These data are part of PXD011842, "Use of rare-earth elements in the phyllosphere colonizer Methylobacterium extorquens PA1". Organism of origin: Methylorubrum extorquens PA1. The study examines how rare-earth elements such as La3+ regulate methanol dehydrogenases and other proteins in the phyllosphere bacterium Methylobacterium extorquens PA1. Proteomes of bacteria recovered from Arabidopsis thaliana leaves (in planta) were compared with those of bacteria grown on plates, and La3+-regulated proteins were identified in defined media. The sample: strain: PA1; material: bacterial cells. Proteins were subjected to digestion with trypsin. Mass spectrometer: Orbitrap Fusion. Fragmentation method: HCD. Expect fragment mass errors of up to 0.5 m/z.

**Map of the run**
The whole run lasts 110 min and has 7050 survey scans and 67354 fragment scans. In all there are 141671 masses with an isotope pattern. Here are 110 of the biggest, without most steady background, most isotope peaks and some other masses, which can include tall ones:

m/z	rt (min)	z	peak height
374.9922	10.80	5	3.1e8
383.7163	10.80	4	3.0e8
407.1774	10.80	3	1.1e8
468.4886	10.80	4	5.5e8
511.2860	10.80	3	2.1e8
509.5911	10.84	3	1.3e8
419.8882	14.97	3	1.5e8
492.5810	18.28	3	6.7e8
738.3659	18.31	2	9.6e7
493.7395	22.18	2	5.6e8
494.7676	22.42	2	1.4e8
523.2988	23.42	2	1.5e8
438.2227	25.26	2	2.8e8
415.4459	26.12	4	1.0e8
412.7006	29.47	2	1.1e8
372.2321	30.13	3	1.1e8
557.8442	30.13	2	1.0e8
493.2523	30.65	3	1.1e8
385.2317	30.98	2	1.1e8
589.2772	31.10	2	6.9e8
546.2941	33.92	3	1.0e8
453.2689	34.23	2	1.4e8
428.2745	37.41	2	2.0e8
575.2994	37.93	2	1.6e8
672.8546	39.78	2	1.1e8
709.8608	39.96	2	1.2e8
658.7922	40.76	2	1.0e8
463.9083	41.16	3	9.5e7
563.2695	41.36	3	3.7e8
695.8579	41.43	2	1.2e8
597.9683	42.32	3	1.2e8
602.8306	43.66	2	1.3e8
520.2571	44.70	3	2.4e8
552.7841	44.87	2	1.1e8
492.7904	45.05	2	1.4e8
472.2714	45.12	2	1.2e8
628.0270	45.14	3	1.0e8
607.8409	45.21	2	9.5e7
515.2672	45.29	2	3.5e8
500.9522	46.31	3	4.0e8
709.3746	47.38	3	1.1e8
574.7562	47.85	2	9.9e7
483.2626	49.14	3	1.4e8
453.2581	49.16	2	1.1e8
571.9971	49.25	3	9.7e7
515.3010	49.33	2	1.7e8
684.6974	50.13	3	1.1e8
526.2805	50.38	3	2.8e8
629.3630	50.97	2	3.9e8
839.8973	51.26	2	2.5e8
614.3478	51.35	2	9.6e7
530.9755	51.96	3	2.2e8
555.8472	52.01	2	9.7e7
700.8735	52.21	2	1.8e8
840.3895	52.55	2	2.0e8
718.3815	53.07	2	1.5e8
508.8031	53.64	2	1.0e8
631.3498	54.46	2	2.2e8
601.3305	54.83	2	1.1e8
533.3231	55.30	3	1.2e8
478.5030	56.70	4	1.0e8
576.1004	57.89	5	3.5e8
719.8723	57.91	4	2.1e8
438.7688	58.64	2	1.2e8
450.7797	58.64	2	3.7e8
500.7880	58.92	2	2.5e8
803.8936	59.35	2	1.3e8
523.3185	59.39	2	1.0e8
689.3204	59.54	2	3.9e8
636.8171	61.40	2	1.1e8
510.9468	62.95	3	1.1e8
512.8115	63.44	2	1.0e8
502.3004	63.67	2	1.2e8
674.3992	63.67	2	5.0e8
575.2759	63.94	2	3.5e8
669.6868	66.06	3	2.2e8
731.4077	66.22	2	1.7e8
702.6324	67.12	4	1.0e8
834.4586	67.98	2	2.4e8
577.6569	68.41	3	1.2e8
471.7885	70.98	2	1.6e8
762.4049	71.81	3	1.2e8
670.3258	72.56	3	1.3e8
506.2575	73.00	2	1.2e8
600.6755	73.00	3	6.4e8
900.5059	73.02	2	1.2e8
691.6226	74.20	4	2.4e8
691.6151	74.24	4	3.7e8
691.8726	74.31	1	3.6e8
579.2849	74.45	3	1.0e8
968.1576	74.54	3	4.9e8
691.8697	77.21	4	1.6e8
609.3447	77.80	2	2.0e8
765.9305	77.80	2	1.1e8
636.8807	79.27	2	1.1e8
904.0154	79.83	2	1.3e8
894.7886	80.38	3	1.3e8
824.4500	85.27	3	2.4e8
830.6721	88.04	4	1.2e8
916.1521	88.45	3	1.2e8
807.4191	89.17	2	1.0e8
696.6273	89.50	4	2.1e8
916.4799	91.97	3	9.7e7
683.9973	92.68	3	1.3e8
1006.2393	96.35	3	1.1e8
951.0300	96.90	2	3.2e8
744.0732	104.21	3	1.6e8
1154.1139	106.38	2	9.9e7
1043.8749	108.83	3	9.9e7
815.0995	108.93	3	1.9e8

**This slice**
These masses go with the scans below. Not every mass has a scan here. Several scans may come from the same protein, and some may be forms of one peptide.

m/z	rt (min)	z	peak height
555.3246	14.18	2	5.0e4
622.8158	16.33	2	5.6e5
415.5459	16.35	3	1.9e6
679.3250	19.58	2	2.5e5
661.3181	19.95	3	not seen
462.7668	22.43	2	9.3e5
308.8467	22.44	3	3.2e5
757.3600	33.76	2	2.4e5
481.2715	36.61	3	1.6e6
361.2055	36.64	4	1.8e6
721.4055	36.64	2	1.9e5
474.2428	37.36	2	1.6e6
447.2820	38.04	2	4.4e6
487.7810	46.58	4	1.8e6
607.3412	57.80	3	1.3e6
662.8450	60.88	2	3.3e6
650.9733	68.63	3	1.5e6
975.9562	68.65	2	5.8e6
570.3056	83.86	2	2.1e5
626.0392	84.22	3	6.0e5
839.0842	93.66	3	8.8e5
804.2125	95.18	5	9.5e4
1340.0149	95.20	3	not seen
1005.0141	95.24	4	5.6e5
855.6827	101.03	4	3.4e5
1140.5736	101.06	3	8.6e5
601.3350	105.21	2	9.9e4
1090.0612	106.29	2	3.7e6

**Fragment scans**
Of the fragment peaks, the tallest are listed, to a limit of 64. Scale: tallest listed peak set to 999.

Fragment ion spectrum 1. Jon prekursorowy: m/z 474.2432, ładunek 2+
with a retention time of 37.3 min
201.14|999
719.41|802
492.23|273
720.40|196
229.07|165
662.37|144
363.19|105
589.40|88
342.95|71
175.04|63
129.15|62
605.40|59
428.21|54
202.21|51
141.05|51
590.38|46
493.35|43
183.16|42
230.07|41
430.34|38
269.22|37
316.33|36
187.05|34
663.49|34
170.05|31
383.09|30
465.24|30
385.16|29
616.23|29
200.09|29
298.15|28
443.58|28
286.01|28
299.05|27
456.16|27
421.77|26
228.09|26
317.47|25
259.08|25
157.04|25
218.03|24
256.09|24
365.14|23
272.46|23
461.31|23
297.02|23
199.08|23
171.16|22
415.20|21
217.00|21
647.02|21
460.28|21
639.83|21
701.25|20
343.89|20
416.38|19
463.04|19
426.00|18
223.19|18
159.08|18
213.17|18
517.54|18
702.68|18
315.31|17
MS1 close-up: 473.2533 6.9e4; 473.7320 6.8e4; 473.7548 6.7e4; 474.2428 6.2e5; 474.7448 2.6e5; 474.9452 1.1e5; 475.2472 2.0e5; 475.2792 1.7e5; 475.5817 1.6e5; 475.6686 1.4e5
Interpretation: DLGGLESTR
Probability correct: 0.99
What each peak is: {"175.04": "y1", "363.19": "y3", "492.23": "y4", "605.40": "y5", "662.37": "y6", "719.41": "y7", "229.07": "b2", "456.16": "b5", "201.14": "a2", "493.35": "y4 M+1", "663.49": "y6 M+1", "720.40": "y7 M+1"}

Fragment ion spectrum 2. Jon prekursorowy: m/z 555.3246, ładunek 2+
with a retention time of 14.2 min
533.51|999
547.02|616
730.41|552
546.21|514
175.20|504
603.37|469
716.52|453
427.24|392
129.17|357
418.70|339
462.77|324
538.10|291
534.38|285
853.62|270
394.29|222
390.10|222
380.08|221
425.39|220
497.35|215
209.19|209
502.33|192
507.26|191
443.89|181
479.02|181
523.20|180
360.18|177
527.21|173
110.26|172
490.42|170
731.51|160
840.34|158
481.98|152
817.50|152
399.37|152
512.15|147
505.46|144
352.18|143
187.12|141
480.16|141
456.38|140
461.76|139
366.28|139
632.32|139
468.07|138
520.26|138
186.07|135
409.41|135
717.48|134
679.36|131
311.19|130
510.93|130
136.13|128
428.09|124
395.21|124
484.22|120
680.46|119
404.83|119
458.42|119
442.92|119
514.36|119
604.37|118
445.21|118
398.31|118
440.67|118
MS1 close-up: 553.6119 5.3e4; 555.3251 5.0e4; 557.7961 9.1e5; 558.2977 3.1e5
Interpretation: GKAHITLVDR
Probability correct: 0.99
What each peak is: {"175.20": "y1", "502.33": "y4", "603.37": "y5", "716.52": "y6", "853.62": "y7", "427.24": "y7(2+)", "462.77": "y8(2+)", "186.07": "b2", "394.29": "b4", "507.26": "b5", "366.28": "a4", "546.21": "precursor-H2O(2+)", "110.26": "H immonium", "604.37": "y5 M+1", "717.48": "y6 M+1"}

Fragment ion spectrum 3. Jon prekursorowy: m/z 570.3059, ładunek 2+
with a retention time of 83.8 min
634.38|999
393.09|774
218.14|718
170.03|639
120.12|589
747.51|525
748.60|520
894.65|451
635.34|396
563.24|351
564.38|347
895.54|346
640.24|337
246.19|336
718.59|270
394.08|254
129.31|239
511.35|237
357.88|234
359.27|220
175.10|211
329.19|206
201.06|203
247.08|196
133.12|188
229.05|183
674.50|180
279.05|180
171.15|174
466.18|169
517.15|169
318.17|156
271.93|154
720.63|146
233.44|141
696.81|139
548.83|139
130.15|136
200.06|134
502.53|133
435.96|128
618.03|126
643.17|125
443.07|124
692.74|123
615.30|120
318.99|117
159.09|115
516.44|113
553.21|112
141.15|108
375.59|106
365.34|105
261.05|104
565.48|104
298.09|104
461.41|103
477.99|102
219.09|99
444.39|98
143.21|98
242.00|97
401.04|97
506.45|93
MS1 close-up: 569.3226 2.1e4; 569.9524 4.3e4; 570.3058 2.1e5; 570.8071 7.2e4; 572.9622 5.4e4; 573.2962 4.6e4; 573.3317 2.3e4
Interpretation: NMFIAGLFAR
Probability correct: 0.99
What each peak is: {"175.10": "y1", "506.45": "y4", "563.24": "y5", "634.38": "y6", "747.51": "y7", "894.65": "y8", "229.05": "b2-NH3", "218.14": "a2", "365.34": "a3", "246.19": "y2 or b2", "393.09": "b3 or y3", "120.12": "F immonium", "635.34": "y6 M+1"}

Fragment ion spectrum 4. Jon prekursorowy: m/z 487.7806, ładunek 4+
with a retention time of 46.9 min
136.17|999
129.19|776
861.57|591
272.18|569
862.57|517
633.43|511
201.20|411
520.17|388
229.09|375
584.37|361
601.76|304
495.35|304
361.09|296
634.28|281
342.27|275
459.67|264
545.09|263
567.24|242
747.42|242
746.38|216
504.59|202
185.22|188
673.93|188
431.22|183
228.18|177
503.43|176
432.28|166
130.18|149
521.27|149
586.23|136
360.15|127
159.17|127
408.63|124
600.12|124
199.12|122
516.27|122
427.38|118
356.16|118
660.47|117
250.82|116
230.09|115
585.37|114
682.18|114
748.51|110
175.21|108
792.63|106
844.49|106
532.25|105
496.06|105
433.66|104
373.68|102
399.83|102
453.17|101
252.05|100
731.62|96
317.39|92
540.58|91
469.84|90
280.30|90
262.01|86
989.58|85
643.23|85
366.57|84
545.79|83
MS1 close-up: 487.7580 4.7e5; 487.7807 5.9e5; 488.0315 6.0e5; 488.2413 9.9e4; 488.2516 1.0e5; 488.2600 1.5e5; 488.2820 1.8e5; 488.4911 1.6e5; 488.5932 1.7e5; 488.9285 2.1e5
Interpretation: KAGVNNYIVKPFNAATLK
Probability correct: 0.99
What each peak is: {"361.09": "y3", "503.43": "y5", "861.57": "y8", "989.58": "y9", "495.35": "y9(2+)", "545.09": "y10(2+)", "356.16": "b4", "584.37": "b6", "747.42": "b7", "567.24": "b6-NH3", "229.09": "a3", "129.19": "y1-H2O or b3(2+)", "601.76": "y11(2+) or b17(3+)", "136.17": "Y immonium", "585.37": "b6 M+1", "748.51": "b7 M+1"}

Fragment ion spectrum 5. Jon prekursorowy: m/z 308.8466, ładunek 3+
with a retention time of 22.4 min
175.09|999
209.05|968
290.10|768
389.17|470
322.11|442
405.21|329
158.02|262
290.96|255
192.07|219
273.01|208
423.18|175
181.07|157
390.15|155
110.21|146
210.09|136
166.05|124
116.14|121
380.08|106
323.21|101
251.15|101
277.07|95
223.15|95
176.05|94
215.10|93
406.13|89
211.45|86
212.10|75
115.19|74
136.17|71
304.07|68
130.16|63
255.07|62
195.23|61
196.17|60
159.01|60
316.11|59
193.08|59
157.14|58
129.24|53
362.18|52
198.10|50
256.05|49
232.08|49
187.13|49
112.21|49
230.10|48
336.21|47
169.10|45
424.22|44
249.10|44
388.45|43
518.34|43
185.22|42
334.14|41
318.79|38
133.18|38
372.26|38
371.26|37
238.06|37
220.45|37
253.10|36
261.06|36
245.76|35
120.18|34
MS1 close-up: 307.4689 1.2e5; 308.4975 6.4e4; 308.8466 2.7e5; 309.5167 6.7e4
Against scan 2, this peptide measures about 185.12 Da lighter. The peaks in common include that scan's y1. Shifted by that mass: scan 2's b4 to 209.05 (b2 here), b5 to 322.11 (b3 here).
Interpretation: AHITLVDR
Probability correct: 0.99
What each peak is: {"175.09": "y1", "290.10": "y2", "389.17": "y3", "209.05": "b2", "322.11": "b3", "423.18": "b4", "158.02": "y1-NH3", "405.21": "b4-H2O", "181.07": "a2", "390.15": "y3 M+1", "406.13": "b4-H2O M+1", "424.22": "b4 M+1"}

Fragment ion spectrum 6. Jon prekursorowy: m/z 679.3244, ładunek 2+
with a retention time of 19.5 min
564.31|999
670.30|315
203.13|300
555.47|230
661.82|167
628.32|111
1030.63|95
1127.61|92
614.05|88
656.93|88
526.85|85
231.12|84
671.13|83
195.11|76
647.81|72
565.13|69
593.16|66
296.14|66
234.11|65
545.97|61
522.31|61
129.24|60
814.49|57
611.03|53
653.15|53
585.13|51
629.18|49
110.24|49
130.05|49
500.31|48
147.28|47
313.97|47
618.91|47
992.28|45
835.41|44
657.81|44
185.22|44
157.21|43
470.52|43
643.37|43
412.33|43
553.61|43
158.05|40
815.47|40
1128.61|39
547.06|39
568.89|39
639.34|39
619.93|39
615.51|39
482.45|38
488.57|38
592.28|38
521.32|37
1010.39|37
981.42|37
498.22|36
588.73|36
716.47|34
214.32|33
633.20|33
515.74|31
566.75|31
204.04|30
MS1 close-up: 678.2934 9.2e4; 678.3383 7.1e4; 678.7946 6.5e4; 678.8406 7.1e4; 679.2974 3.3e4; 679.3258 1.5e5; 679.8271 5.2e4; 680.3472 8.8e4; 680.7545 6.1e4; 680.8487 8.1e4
Interpretation: MVPSESVTDQHK
Probability correct: 0.99
What each peak is: {"147.28": "y1", "412.33": "y3", "628.32": "y5", "814.49": "y7", "1030.63": "y9", "515.74": "y9(2+)", "1127.61": "y10", "564.31": "y10(2+)", "614.05": "y11(2+)", "231.12": "b2", "129.24": "y1-H2O", "555.47": "y10-H2O(2+)", "203.13": "a2", "670.30": "precursor-H2O(2+)", "110.24": "H immonium", "629.18": "y5 M+1", "1128.61": "y10 M+1"}

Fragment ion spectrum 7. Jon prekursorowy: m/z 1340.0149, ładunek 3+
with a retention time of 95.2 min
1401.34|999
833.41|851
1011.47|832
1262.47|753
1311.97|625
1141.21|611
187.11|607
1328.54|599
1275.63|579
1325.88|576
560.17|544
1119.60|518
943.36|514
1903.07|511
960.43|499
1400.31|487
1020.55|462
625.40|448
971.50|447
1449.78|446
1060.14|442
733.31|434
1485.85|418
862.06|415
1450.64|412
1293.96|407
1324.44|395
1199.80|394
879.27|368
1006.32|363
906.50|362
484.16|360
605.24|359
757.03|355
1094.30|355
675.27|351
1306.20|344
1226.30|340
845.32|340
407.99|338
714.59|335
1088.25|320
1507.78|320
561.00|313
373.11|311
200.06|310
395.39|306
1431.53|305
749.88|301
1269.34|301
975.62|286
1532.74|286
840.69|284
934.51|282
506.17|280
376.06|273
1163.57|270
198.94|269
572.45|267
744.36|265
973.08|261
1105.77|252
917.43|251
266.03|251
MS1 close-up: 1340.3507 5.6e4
Interpretation: TIPYDTLIMAVGSTTNDFGTPGVAEHAIALDTKEQALR at M+1
Probability correct: 0.90
What each peak is: {"744.36": "y6", "845.32": "y7", "960.43": "y8", "833.41": "y15(2+)", "1400.31": "y27(2+)", "1449.78": "y28(2+)", "1306.20": "y37(3+)", "917.43": "b8", "1119.60": "b10", "1275.63": "b12", "187.11": "a2", "572.45": "b5-H2O or y10(2+)", "1328.54": "y12 or y25(2+)"}

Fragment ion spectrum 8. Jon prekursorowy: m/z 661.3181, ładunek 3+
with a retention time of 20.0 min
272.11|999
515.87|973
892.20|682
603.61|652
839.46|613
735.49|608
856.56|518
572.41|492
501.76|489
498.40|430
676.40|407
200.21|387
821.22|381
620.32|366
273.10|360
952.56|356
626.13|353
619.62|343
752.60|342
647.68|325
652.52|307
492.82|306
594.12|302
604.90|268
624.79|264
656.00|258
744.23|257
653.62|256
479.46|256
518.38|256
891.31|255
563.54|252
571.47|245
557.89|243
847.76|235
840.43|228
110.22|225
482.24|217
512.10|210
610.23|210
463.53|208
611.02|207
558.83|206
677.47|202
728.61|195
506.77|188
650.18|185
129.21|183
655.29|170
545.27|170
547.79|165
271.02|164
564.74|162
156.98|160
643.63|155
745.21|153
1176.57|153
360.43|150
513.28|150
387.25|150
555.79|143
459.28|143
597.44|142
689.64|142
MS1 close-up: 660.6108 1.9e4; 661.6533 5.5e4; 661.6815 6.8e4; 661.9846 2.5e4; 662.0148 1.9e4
Interpretation: AQAAHQQASHLYGQMANR
Probability correct: 0.99
What each peak is: {"676.40": "y6", "839.46": "y7", "952.56": "y8", "545.27": "y9(2+)", "1176.57": "y10", "624.79": "y11(2+)", "752.60": "y13(2+)", "821.22": "y14(2+)", "547.79": "y14(3+)", "856.56": "y15(2+)", "571.47": "y15(3+)", "892.20": "y16(2+)", "200.21": "b2", "479.46": "b5", "735.49": "b7", "515.87": "b10(2+)", "572.41": "b11(2+)", "603.61": "b17(3+)", "563.54": "b11-H2O(2+)", "847.76": "b16(2+) or y15-H2O(2+)", "110.22": "H immonium", "677.47": "y6 M+1", "840.43": "y7 M+1"}

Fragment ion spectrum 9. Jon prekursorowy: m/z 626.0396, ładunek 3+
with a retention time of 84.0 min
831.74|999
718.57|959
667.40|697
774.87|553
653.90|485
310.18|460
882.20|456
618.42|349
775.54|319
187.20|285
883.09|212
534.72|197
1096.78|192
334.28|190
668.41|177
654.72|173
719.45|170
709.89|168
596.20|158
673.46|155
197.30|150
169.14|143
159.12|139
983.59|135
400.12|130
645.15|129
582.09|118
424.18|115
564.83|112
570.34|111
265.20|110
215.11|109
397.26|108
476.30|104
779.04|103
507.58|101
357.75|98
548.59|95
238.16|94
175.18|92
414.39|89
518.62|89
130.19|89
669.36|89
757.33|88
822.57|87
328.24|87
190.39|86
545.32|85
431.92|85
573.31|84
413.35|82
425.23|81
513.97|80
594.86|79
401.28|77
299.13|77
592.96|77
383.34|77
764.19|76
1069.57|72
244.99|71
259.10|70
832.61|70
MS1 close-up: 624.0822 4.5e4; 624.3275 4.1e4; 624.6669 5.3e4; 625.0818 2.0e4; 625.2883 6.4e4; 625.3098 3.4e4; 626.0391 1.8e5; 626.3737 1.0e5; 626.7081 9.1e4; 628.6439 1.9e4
Interpretation: ITLIEAADRILPAVPQR
Probability correct: 0.99
What each peak is: {"175.18": "y1", "400.12": "y3", "667.40": "y6", "334.28": "y6(2+)", "618.42": "y11(2+)", "718.57": "y13(2+)", "774.87": "y14(2+)", "831.74": "y15(2+)", "882.20": "y16(2+)", "215.11": "b2", "328.24": "b3", "414.39": "b8(2+)", "983.59": "b9", "1096.78": "b10", "310.18": "b3-H2O", "187.20": "a2", "570.34": "y5 or b5", "653.90": "y12(2+) or b12(2+)", "668.41": "y6 M+1"}

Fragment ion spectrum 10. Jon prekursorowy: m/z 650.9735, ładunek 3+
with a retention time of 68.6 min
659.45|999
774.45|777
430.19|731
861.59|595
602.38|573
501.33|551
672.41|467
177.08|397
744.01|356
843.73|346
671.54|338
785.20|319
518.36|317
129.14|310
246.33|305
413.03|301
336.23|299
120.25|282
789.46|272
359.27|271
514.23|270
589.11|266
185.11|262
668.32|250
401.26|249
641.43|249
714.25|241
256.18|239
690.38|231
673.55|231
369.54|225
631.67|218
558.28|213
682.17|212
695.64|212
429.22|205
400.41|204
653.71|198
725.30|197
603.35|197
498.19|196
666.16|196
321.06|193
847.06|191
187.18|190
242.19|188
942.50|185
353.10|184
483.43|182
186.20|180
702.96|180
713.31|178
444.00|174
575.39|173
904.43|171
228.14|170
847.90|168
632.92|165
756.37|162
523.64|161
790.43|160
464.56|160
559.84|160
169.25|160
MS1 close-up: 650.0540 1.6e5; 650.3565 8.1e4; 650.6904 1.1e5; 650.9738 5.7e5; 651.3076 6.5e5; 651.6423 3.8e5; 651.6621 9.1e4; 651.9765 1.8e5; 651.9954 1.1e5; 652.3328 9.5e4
Interpretation: QLGFEDVDDASDGTAALAR
Probability correct: 0.99
What each peak is: {"246.33": "y2", "359.27": "y3", "430.19": "y4", "501.33": "y5", "602.38": "y6", "659.45": "y7", "774.45": "y8", "861.59": "y9", "631.67": "y13(2+)", "242.19": "b2", "575.39": "b5", "690.38": "b6", "789.46": "b7", "904.43": "b8", "228.14": "y2-H2O", "641.43": "y7-H2O", "429.22": "b4-NH3", "558.28": "b5-NH3", "120.25": "F immonium", "603.35": "y6 M+1", "790.43": "b7 M+1"}

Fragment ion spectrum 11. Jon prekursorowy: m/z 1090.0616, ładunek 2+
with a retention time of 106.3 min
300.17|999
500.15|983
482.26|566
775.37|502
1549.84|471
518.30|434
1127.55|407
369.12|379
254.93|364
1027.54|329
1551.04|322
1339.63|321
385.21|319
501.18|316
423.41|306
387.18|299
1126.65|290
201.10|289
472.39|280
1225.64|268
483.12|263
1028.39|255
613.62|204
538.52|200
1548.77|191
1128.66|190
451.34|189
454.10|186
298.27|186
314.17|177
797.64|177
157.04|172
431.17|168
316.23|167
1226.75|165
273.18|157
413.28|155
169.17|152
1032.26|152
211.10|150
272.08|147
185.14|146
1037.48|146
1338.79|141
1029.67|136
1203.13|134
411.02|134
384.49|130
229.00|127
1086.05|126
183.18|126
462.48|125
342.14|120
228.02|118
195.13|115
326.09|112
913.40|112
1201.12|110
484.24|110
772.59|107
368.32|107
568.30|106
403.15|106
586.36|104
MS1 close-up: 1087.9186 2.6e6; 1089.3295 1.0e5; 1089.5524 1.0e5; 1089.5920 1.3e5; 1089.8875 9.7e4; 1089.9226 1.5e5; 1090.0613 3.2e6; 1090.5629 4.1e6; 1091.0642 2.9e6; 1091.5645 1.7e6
Interpretation: ALDLSMPILVVDDYQTMVR
Probability correct: 0.99
What each peak is: {"797.64": "y6", "1027.54": "y8", "1126.65": "y9", "1225.64": "y10", "613.62": "y10(2+)", "1338.79": "y11", "1548.77": "y13", "775.37": "y13(2+)", "185.14": "b2", "300.17": "b3", "413.28": "b4", "500.15": "b5", "387.18": "y3-H2O", "482.26": "b5-H2O", "272.08": "a3", "385.21": "a4", "472.39": "a5", "157.04": "a2 or y1-H2O", "501.18": "b5 M+1", "1028.39": "y8 M+1", "1226.75": "y10 M+1"}

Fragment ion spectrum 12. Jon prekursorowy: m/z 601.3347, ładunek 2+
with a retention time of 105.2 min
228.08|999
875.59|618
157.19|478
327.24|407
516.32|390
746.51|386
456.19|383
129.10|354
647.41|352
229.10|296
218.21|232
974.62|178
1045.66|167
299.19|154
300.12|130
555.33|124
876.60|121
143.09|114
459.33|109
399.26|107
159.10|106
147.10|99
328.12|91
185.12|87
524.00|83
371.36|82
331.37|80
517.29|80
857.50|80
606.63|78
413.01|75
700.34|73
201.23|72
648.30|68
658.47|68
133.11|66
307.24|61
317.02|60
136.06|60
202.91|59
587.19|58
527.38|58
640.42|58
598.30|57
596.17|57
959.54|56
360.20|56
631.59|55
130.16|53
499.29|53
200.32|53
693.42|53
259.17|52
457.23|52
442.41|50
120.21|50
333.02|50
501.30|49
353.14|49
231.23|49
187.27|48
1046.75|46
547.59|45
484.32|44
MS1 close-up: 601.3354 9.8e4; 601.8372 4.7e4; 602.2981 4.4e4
Interpretation: [+43.0058]-LAVEVMGQLAK
Probability correct: 0.90
What each peak is: {"147.10": "y1", "218.21": "y2", "331.37": "y3", "459.33": "y4", "516.32": "y5", "647.41": "y6", "746.51": "y7", "875.59": "y8", "974.62": "y9", "1045.66": "y10", "157.19": "b1", "228.08": "b2", "327.24": "b3", "456.19": "b4", "555.33": "b5", "201.23": "y2-NH3", "442.41": "y4-NH3", "499.29": "y5-NH3", "857.50": "y8-H2O", "129.10": "a1", "299.19": "a3", "527.38": "a5", "658.47": "a6", "457.23": "b4 M+1", "517.29": "y5 M+1", "648.30": "y6 M+1", "876.60": "y8 M+1", "1046.75": "y10 M+1"}

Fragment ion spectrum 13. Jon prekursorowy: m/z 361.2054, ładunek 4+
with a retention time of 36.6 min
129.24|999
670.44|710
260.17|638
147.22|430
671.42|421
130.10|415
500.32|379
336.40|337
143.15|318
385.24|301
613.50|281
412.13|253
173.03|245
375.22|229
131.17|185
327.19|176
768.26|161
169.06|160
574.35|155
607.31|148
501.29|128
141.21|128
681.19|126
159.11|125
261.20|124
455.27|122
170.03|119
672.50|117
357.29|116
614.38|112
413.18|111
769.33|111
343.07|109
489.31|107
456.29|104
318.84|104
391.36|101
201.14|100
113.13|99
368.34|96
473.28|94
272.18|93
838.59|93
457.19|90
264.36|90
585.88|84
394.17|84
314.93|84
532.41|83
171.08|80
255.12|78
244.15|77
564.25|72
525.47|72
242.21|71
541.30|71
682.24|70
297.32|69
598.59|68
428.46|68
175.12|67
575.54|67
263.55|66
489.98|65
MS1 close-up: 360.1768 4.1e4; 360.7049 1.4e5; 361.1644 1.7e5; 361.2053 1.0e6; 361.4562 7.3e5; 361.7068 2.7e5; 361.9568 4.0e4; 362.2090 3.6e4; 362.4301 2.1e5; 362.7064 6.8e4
Interpretation: TGLDRIDPAKDLK
Probability correct: 0.99
What each peak is: {"147.22": "y1", "260.17": "y2", "375.22": "y3", "574.35": "y5", "336.40": "y6(2+)", "394.17": "y7(2+)", "585.88": "y10(2+)", "159.11": "b2", "272.18": "b3", "242.21": "y2-H2O", "244.15": "a3", "575.54": "y5 M+1"}

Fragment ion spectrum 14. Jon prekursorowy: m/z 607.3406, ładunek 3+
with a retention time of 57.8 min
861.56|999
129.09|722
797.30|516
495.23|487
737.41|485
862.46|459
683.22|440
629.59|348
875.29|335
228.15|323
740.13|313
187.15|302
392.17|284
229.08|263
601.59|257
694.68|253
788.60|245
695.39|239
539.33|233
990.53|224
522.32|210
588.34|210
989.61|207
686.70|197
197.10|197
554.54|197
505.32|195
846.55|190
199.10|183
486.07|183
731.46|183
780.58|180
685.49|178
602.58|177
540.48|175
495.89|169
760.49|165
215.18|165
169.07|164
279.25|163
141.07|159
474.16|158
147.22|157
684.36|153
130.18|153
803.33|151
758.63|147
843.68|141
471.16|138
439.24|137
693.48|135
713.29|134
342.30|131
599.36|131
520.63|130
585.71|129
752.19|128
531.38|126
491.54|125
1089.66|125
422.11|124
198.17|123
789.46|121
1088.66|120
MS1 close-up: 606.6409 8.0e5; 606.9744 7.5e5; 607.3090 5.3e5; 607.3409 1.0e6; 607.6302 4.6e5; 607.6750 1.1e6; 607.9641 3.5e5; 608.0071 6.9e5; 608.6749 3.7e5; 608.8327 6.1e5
Relative to scan 4, the neutral mass is about 128.09 Da lighter. Recurring here: that scan's y8, y9 and y9(2+). Moved by the same mass: that scan's b4 to 228.15 (b3 here).
Interpretation: AGVNNYIVKPFNAATLK
Probability correct: 0.99
What each peak is: {"147.22": "y1", "861.56": "y8", "989.61": "y9", "495.23": "y9(2+)", "1088.66": "y10", "683.22": "y12(2+)", "740.13": "y13(2+)", "797.30": "y14(2+)", "846.55": "y15(2+)", "875.29": "y16(2+)", "129.09": "b2", "228.15": "b3", "342.30": "b4", "599.36": "y6-H2O", "439.24": "b5-NH3", "862.46": "y8 M+1"}

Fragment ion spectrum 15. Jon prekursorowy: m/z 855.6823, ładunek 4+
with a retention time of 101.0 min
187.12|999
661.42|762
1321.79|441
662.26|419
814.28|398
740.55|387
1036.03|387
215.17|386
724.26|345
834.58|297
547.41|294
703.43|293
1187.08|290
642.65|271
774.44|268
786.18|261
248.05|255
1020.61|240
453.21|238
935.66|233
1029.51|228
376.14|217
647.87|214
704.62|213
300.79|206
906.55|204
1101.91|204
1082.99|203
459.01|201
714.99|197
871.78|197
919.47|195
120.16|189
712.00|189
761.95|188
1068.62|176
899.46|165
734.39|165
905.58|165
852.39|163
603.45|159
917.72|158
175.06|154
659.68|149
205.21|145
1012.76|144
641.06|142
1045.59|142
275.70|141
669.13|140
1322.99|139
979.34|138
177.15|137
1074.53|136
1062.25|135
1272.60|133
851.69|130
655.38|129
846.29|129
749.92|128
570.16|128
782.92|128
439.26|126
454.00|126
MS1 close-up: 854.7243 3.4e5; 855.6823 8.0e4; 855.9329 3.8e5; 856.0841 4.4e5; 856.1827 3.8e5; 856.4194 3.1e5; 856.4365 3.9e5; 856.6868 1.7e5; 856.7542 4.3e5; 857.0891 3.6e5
Interpretation: TIPYDTLIMAVGSTTNDFGTPGVAEHAIALDTK
Probability correct: 0.90
What each peak is: {"248.05": "y2", "547.41": "y5", "1068.62": "y10", "1321.79": "y13", "661.42": "y13(2+)", "712.00": "y14(2+)", "740.55": "y15(2+)", "814.28": "y16(2+)", "871.78": "y17(2+)", "979.34": "y19(2+)", "1029.51": "y20(2+)", "1101.91": "y22(2+)", "1187.08": "y24(2+)", "215.17": "b2", "917.72": "b8", "899.46": "b8-H2O", "187.12": "a2", "1020.61": "a9 or y20-H2O(2+)", "120.16": "F immonium", "1322.99": "y13 M+1"}

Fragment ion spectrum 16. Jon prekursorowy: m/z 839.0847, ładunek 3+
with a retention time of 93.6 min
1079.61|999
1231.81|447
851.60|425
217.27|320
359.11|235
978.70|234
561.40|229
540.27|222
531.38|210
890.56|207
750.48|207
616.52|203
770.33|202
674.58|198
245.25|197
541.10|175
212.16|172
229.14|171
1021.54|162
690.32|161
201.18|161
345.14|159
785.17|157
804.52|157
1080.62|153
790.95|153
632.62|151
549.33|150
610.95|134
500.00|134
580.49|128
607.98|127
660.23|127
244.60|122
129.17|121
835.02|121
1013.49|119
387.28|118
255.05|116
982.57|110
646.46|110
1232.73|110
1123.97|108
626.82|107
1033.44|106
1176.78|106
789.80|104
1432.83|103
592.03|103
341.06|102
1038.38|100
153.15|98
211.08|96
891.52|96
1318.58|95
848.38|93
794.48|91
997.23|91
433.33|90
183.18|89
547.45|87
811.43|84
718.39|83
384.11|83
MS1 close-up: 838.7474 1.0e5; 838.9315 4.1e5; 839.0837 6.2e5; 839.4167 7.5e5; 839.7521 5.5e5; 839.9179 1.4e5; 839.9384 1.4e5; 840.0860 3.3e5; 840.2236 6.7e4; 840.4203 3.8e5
Interpretation: KYGLVISDWNMEPMTGYELLR
Probability correct: 0.90
What each peak is: {"201.18": "y3(2+)", "750.48": "y6", "851.60": "y7", "982.57": "y8", "1079.61": "y9", "561.40": "b5", "674.58": "b6", "1176.78": "b10", "646.46": "a6", "1080.62": "y9 M+1"}

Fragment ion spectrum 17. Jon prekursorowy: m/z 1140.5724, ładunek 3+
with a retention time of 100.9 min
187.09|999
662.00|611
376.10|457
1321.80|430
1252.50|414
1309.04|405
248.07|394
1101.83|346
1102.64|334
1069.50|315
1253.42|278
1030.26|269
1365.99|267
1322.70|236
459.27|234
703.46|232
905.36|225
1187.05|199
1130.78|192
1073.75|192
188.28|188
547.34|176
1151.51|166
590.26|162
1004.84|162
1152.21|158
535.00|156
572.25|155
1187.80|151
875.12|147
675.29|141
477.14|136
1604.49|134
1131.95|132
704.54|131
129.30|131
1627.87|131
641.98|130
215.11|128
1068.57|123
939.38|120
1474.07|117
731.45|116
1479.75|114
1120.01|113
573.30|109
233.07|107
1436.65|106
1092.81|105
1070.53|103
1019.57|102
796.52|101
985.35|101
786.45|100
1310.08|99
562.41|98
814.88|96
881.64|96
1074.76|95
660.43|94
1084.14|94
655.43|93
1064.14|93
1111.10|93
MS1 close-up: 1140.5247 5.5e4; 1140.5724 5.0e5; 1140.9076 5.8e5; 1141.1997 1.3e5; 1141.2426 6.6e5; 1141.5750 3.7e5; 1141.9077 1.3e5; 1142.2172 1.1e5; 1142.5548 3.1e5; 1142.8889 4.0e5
Same neutral mass as scan 15, at another charge and at about the same time. The peaks in common include scan 15's b2, y2, y5, y10, y13, y22(2+) and y24(2+).
Interpretation: TIPYDTLIMAVGSTTNDFGTPGVAEHAIALDTK
Probability correct: 0.90
What each peak is: {"248.07": "y2", "547.34": "y5", "660.43": "y6", "731.45": "y7", "1068.57": "y10", "535.00": "y10(2+)", "1321.80": "y13", "1479.75": "y15", "1101.83": "y22(2+)", "1151.51": "y23(2+)", "1187.05": "y24(2+)", "1252.50": "y25(2+)", "1309.04": "y26(2+)", "1069.50": "y31(3+)", "215.11": "b2", "590.26": "b5", "1064.14": "y21-H2O(2+)", "572.25": "b5-H2O", "786.45": "b7-H2O", "187.09": "a2", "459.27": "y4-NH3 or b8(2+)", "1322.70": "y13 M+1"}

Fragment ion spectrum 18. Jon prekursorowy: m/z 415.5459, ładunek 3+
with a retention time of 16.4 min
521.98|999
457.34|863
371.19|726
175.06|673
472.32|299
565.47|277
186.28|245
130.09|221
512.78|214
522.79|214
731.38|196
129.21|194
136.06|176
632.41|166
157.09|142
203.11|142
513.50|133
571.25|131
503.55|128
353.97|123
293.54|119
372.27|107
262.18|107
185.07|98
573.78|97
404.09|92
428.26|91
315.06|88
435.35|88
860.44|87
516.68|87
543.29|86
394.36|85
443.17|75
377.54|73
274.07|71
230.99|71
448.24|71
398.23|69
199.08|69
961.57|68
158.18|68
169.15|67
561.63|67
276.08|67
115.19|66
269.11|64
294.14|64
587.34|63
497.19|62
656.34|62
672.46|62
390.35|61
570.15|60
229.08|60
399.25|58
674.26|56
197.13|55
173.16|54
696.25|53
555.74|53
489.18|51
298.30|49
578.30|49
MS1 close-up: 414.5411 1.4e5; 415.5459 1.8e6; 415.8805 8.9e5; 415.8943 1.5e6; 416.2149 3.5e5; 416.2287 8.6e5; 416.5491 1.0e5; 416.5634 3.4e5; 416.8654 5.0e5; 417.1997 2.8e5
Interpretation: DSEGREVTPVR
Probability correct: 0.99
What each peak is: {"175.06": "y1", "274.07": "y2", "371.19": "y3", "186.28": "y3(2+)", "472.32": "y4", "571.25": "y5", "457.34": "y8(2+)", "521.98": "y9(2+)", "565.47": "y10(2+)", "203.11": "b2", "674.26": "b6", "157.09": "y1-H2O", "512.78": "y9-H2O(2+)", "185.07": "b2-H2O", "372.27": "y3 M+1"}

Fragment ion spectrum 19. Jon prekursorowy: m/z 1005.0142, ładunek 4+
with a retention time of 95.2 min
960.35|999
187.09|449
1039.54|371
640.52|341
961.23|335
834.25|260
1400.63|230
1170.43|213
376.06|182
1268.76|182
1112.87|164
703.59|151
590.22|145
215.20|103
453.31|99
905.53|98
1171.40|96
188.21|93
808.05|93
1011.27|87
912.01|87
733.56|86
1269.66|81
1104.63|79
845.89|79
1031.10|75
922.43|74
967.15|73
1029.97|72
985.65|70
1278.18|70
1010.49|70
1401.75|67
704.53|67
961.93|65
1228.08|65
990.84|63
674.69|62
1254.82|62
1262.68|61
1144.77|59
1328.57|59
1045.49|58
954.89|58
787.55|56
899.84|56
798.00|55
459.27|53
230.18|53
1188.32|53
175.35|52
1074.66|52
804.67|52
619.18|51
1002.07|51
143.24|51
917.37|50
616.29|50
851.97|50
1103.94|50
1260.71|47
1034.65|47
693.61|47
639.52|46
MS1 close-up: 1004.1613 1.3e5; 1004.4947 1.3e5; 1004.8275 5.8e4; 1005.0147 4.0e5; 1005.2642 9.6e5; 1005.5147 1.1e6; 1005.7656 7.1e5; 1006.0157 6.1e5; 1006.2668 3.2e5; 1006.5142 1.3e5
Relative to scan 15, this peptide measures about 597.33 Da heavier. The peaks in common include that scan's b2 and b8. Shifted by that mass, divided by the ion's charge: that scan's y5 to 1144.77 (y10 here), y14(2+) to 1010.49 (y19(2+) here), y15(2+) to 1039.54 (y20(2+) here), y16(2+) to 1112.87 (y21(2+) here), y17(2+) to 1170.43 (y22(2+) here).
Interpretation: TIPYDTLIMAVGSTTNDFGTPGVAEHAIALDTKEQALR
Probability correct: 0.99
What each peak is: {"616.29": "y5", "960.35": "y8", "1144.77": "y10", "733.56": "y13(2+)", "798.00": "y14(2+)", "1010.49": "y19(2+)", "1039.54": "y20(2+)", "1112.87": "y21(2+)", "1170.43": "y22(2+)", "1400.63": "y27(2+)", "215.20": "b2", "590.22": "b5", "917.37": "b8", "187.09": "a2", "1268.76": "y24-H2O(2+) or y36(3+)", "961.23": "y8 M+1"}

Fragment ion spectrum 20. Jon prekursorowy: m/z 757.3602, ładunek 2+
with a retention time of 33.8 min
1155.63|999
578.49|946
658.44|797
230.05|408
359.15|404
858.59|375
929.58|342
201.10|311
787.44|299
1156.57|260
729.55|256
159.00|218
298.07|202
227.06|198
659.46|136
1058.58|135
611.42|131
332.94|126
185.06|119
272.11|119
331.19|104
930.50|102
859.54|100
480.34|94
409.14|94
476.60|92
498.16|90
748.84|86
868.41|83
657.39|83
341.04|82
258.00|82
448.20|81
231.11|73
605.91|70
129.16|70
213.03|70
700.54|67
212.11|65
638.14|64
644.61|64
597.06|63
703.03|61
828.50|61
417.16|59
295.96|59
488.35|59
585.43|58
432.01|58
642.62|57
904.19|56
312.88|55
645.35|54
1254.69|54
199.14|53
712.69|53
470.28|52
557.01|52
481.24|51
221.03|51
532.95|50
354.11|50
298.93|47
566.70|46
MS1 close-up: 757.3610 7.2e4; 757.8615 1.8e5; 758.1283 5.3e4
Interpretation: TGAEPEAAEPIDSAR
Probability correct: 0.99
What each peak is: {"332.94": "y3", "448.20": "y4", "658.44": "y6", "787.44": "y7", "858.59": "y8", "929.58": "y9", "1058.58": "y10", "1155.63": "y11", "578.49": "y11(2+)", "159.00": "b2", "230.05": "b3", "359.15": "b4", "585.43": "b6", "212.11": "b3-H2O", "341.04": "b4-H2O", "331.19": "a4", "828.50": "a9", "659.46": "y6 M+1", "859.54": "y8 M+1", "930.50": "y9 M+1", "1156.57": "y11 M+1"}

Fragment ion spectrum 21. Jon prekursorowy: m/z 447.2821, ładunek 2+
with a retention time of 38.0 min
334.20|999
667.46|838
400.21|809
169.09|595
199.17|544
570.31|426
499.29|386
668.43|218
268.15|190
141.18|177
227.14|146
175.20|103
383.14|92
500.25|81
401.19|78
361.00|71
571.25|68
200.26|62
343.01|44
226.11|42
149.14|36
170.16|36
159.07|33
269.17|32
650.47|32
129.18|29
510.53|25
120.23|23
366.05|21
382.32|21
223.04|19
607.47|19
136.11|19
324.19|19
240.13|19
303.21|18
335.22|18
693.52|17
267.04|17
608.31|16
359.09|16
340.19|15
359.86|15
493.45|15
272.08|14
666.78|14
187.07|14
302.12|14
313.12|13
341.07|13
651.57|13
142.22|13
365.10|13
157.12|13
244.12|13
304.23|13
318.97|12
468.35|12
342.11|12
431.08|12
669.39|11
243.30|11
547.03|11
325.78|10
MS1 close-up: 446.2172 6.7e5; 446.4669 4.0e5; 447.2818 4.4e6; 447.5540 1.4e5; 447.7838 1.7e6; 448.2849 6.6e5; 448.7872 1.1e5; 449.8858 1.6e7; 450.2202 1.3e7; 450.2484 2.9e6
Against scan 9, this peptide measures about 982.55 Da lighter. Shared peaks include that scan's y1, y3, y6 and y6(2+).
Interpretation: ILPAVPQR
Probability correct: 0.99
What each peak is: {"175.20": "y1", "400.21": "y3", "499.29": "y4", "570.31": "y5", "667.46": "y6", "334.20": "y6(2+)", "227.14": "b2", "383.14": "y3-NH3", "650.47": "y6-NH3", "199.17": "a2", "401.19": "y3 M+1", "500.25": "y4 M+1", "571.25": "y5 M+1", "651.57": "y6-NH3 M+1", "668.43": "y6 M+1"}

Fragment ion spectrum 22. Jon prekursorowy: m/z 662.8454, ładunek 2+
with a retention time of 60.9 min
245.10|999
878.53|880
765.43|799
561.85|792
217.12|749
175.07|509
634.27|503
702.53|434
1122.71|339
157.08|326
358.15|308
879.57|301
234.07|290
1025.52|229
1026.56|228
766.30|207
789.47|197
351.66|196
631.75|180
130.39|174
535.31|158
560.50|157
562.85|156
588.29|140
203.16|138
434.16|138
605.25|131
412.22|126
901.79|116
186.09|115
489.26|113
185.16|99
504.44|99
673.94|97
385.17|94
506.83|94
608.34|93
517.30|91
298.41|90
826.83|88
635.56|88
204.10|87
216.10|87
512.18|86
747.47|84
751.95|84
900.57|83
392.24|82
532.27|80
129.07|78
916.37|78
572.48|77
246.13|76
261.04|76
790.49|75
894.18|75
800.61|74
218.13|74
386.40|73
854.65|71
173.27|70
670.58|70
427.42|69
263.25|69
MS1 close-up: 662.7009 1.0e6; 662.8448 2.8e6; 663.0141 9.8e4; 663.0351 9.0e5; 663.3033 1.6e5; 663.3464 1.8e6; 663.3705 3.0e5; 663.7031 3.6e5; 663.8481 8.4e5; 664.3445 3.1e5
Interpretation: TTPFIMVTAESK
Probability correct: 0.99
What each peak is: {"234.07": "y2", "434.16": "y4", "535.31": "y5", "634.27": "y6", "765.43": "y7", "878.53": "y8", "1025.52": "y9", "1122.71": "y10", "561.85": "y10(2+)", "203.16": "b2", "560.50": "b5", "129.07": "y1-H2O", "216.10": "y2-H2O", "217.12": "y2-NH3", "517.30": "y5-H2O", "747.47": "y7-H2O", "185.16": "b2-H2O", "175.07": "a2", "532.27": "a5", "766.30": "y7 M+1", "879.57": "y8 M+1"}

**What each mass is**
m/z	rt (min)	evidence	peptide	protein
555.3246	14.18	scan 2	GKAHITLVDR	FAD-dependent oxidoreductase (A0A1S1P5P6)
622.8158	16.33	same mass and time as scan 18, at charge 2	DSEGREVTPVR	FAD-dependent oxidoreductase (A0A1S1P5P6)
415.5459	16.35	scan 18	DSEGREVTPVR	FAD-dependent oxidoreductase (A0A1S1P5P6)
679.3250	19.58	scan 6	MVPSESVTDQHK	FAD-dependent oxidoreductase (A0A1S1P5P6)
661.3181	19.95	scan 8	AQAAHQQASHLYGQMANR	FAD-dependent oxidoreductase (A0A1S1P5P6)
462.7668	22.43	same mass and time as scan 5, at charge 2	AHITLVDR	FAD-dependent oxidoreductase (A0A1S1P5P6)
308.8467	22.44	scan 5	AHITLVDR	FAD-dependent oxidoreductase (A0A1S1P5P6)
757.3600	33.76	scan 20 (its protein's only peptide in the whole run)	TGAEPEAAEPIDSAR	LuxR family transcriptional regulator (A0AAX3WA39) (rests on one peptide)
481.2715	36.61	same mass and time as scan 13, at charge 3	TGLDRIDPAKDLK	FAD-dependent oxidoreductase (A0A1S1P5P6)
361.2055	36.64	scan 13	TGLDRIDPAKDLK	FAD-dependent oxidoreductase (A0A1S1P5P6)
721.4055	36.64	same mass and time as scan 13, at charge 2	TGLDRIDPAKDLK	FAD-dependent oxidoreductase (A0A1S1P5P6)
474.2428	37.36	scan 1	DLGGLESTR	FAD-dependent oxidoreductase (A0A1S1P5P6)
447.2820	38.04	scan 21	ILPAVPQR	FAD-dependent oxidoreductase (A0A1S1P5P6)
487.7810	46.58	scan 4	KAGVNNYIVKPFNAATLK	Response regulator (A0A1S1P7M1)
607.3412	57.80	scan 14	AGVNNYIVKPFNAATLK	Response regulator (A0A1S1P7M1)
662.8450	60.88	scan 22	TTPFIMVTAESK	Response regulator (A0A1S1P7M1)
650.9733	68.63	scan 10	QLGFEDVDDASDGTAALAR	Response regulator (A0A1S1P7M1)
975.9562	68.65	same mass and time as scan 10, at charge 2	QLGFEDVDDASDGTAALAR	Response regulator (A0A1S1P7M1)
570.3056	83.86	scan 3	NMFIAGLFAR	FAD-dependent oxidoreductase (A0A1S1P5P6)
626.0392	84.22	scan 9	ITLIEAADRILPAVPQR	FAD-dependent oxidoreductase (A0A1S1P5P6)
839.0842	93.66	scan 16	KYGLVISDWNMEPMTGYELLR	Response regulator (A0A1S1P7M1)
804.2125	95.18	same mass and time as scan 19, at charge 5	TIPYDTLIMAVGSTTNDFGTPGVAEHAIALDTKEQALR	FAD-dependent oxidoreductase (A0A1S1P5P6)
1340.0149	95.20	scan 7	TIPYDTLIMAVGSTTNDFGTPGVAEHAIALDTKEQALR at M+1	FAD-dependent oxidoreductase (A0A1S1P5P6)
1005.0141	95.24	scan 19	TIPYDTLIMAVGSTTNDFGTPGVAEHAIALDTKEQALR	FAD-dependent oxidoreductase (A0A1S1P5P6)
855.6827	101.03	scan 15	TIPYDTLIMAVGSTTNDFGTPGVAEHAIALDTK	FAD-dependent oxidoreductase (A0A1S1P5P6)
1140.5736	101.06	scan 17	TIPYDTLIMAVGSTTNDFGTPGVAEHAIALDTK	FAD-dependent oxidoreductase (A0A1S1P5P6)
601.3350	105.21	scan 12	[+43.0058]-LAVEVMGQLAK	FAD-dependent oxidoreductase (A0A1S1P5P6)
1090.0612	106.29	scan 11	ALDLSMPILVVDDYQTMVR	Response regulator (A0A1S1P7M1)

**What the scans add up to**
- Scans 1, 2, 3, 5, 6, 7, 8, 9, 12, 13, 15, 17, 18, 19 and 21: 13 peptides of FAD-dependent oxidoreductase (BK022_00440, A0A1S1P5P6, Methylorubrum extorquens). These scans cover residues 1-12, 37-46, 106-154, 206-246, 292-300, 340-357 and 394-403 of its 443 residues.
- Scans 4, 10, 11, 14, 16 and 22: 6 peptides of Response regulator (BK022_06525, A0A1S1P7M1, Methylorubrum extorquens). These scans cover residues 2-20, 28-46, 51-71, 81-92 and 101-118 of its 127 residues.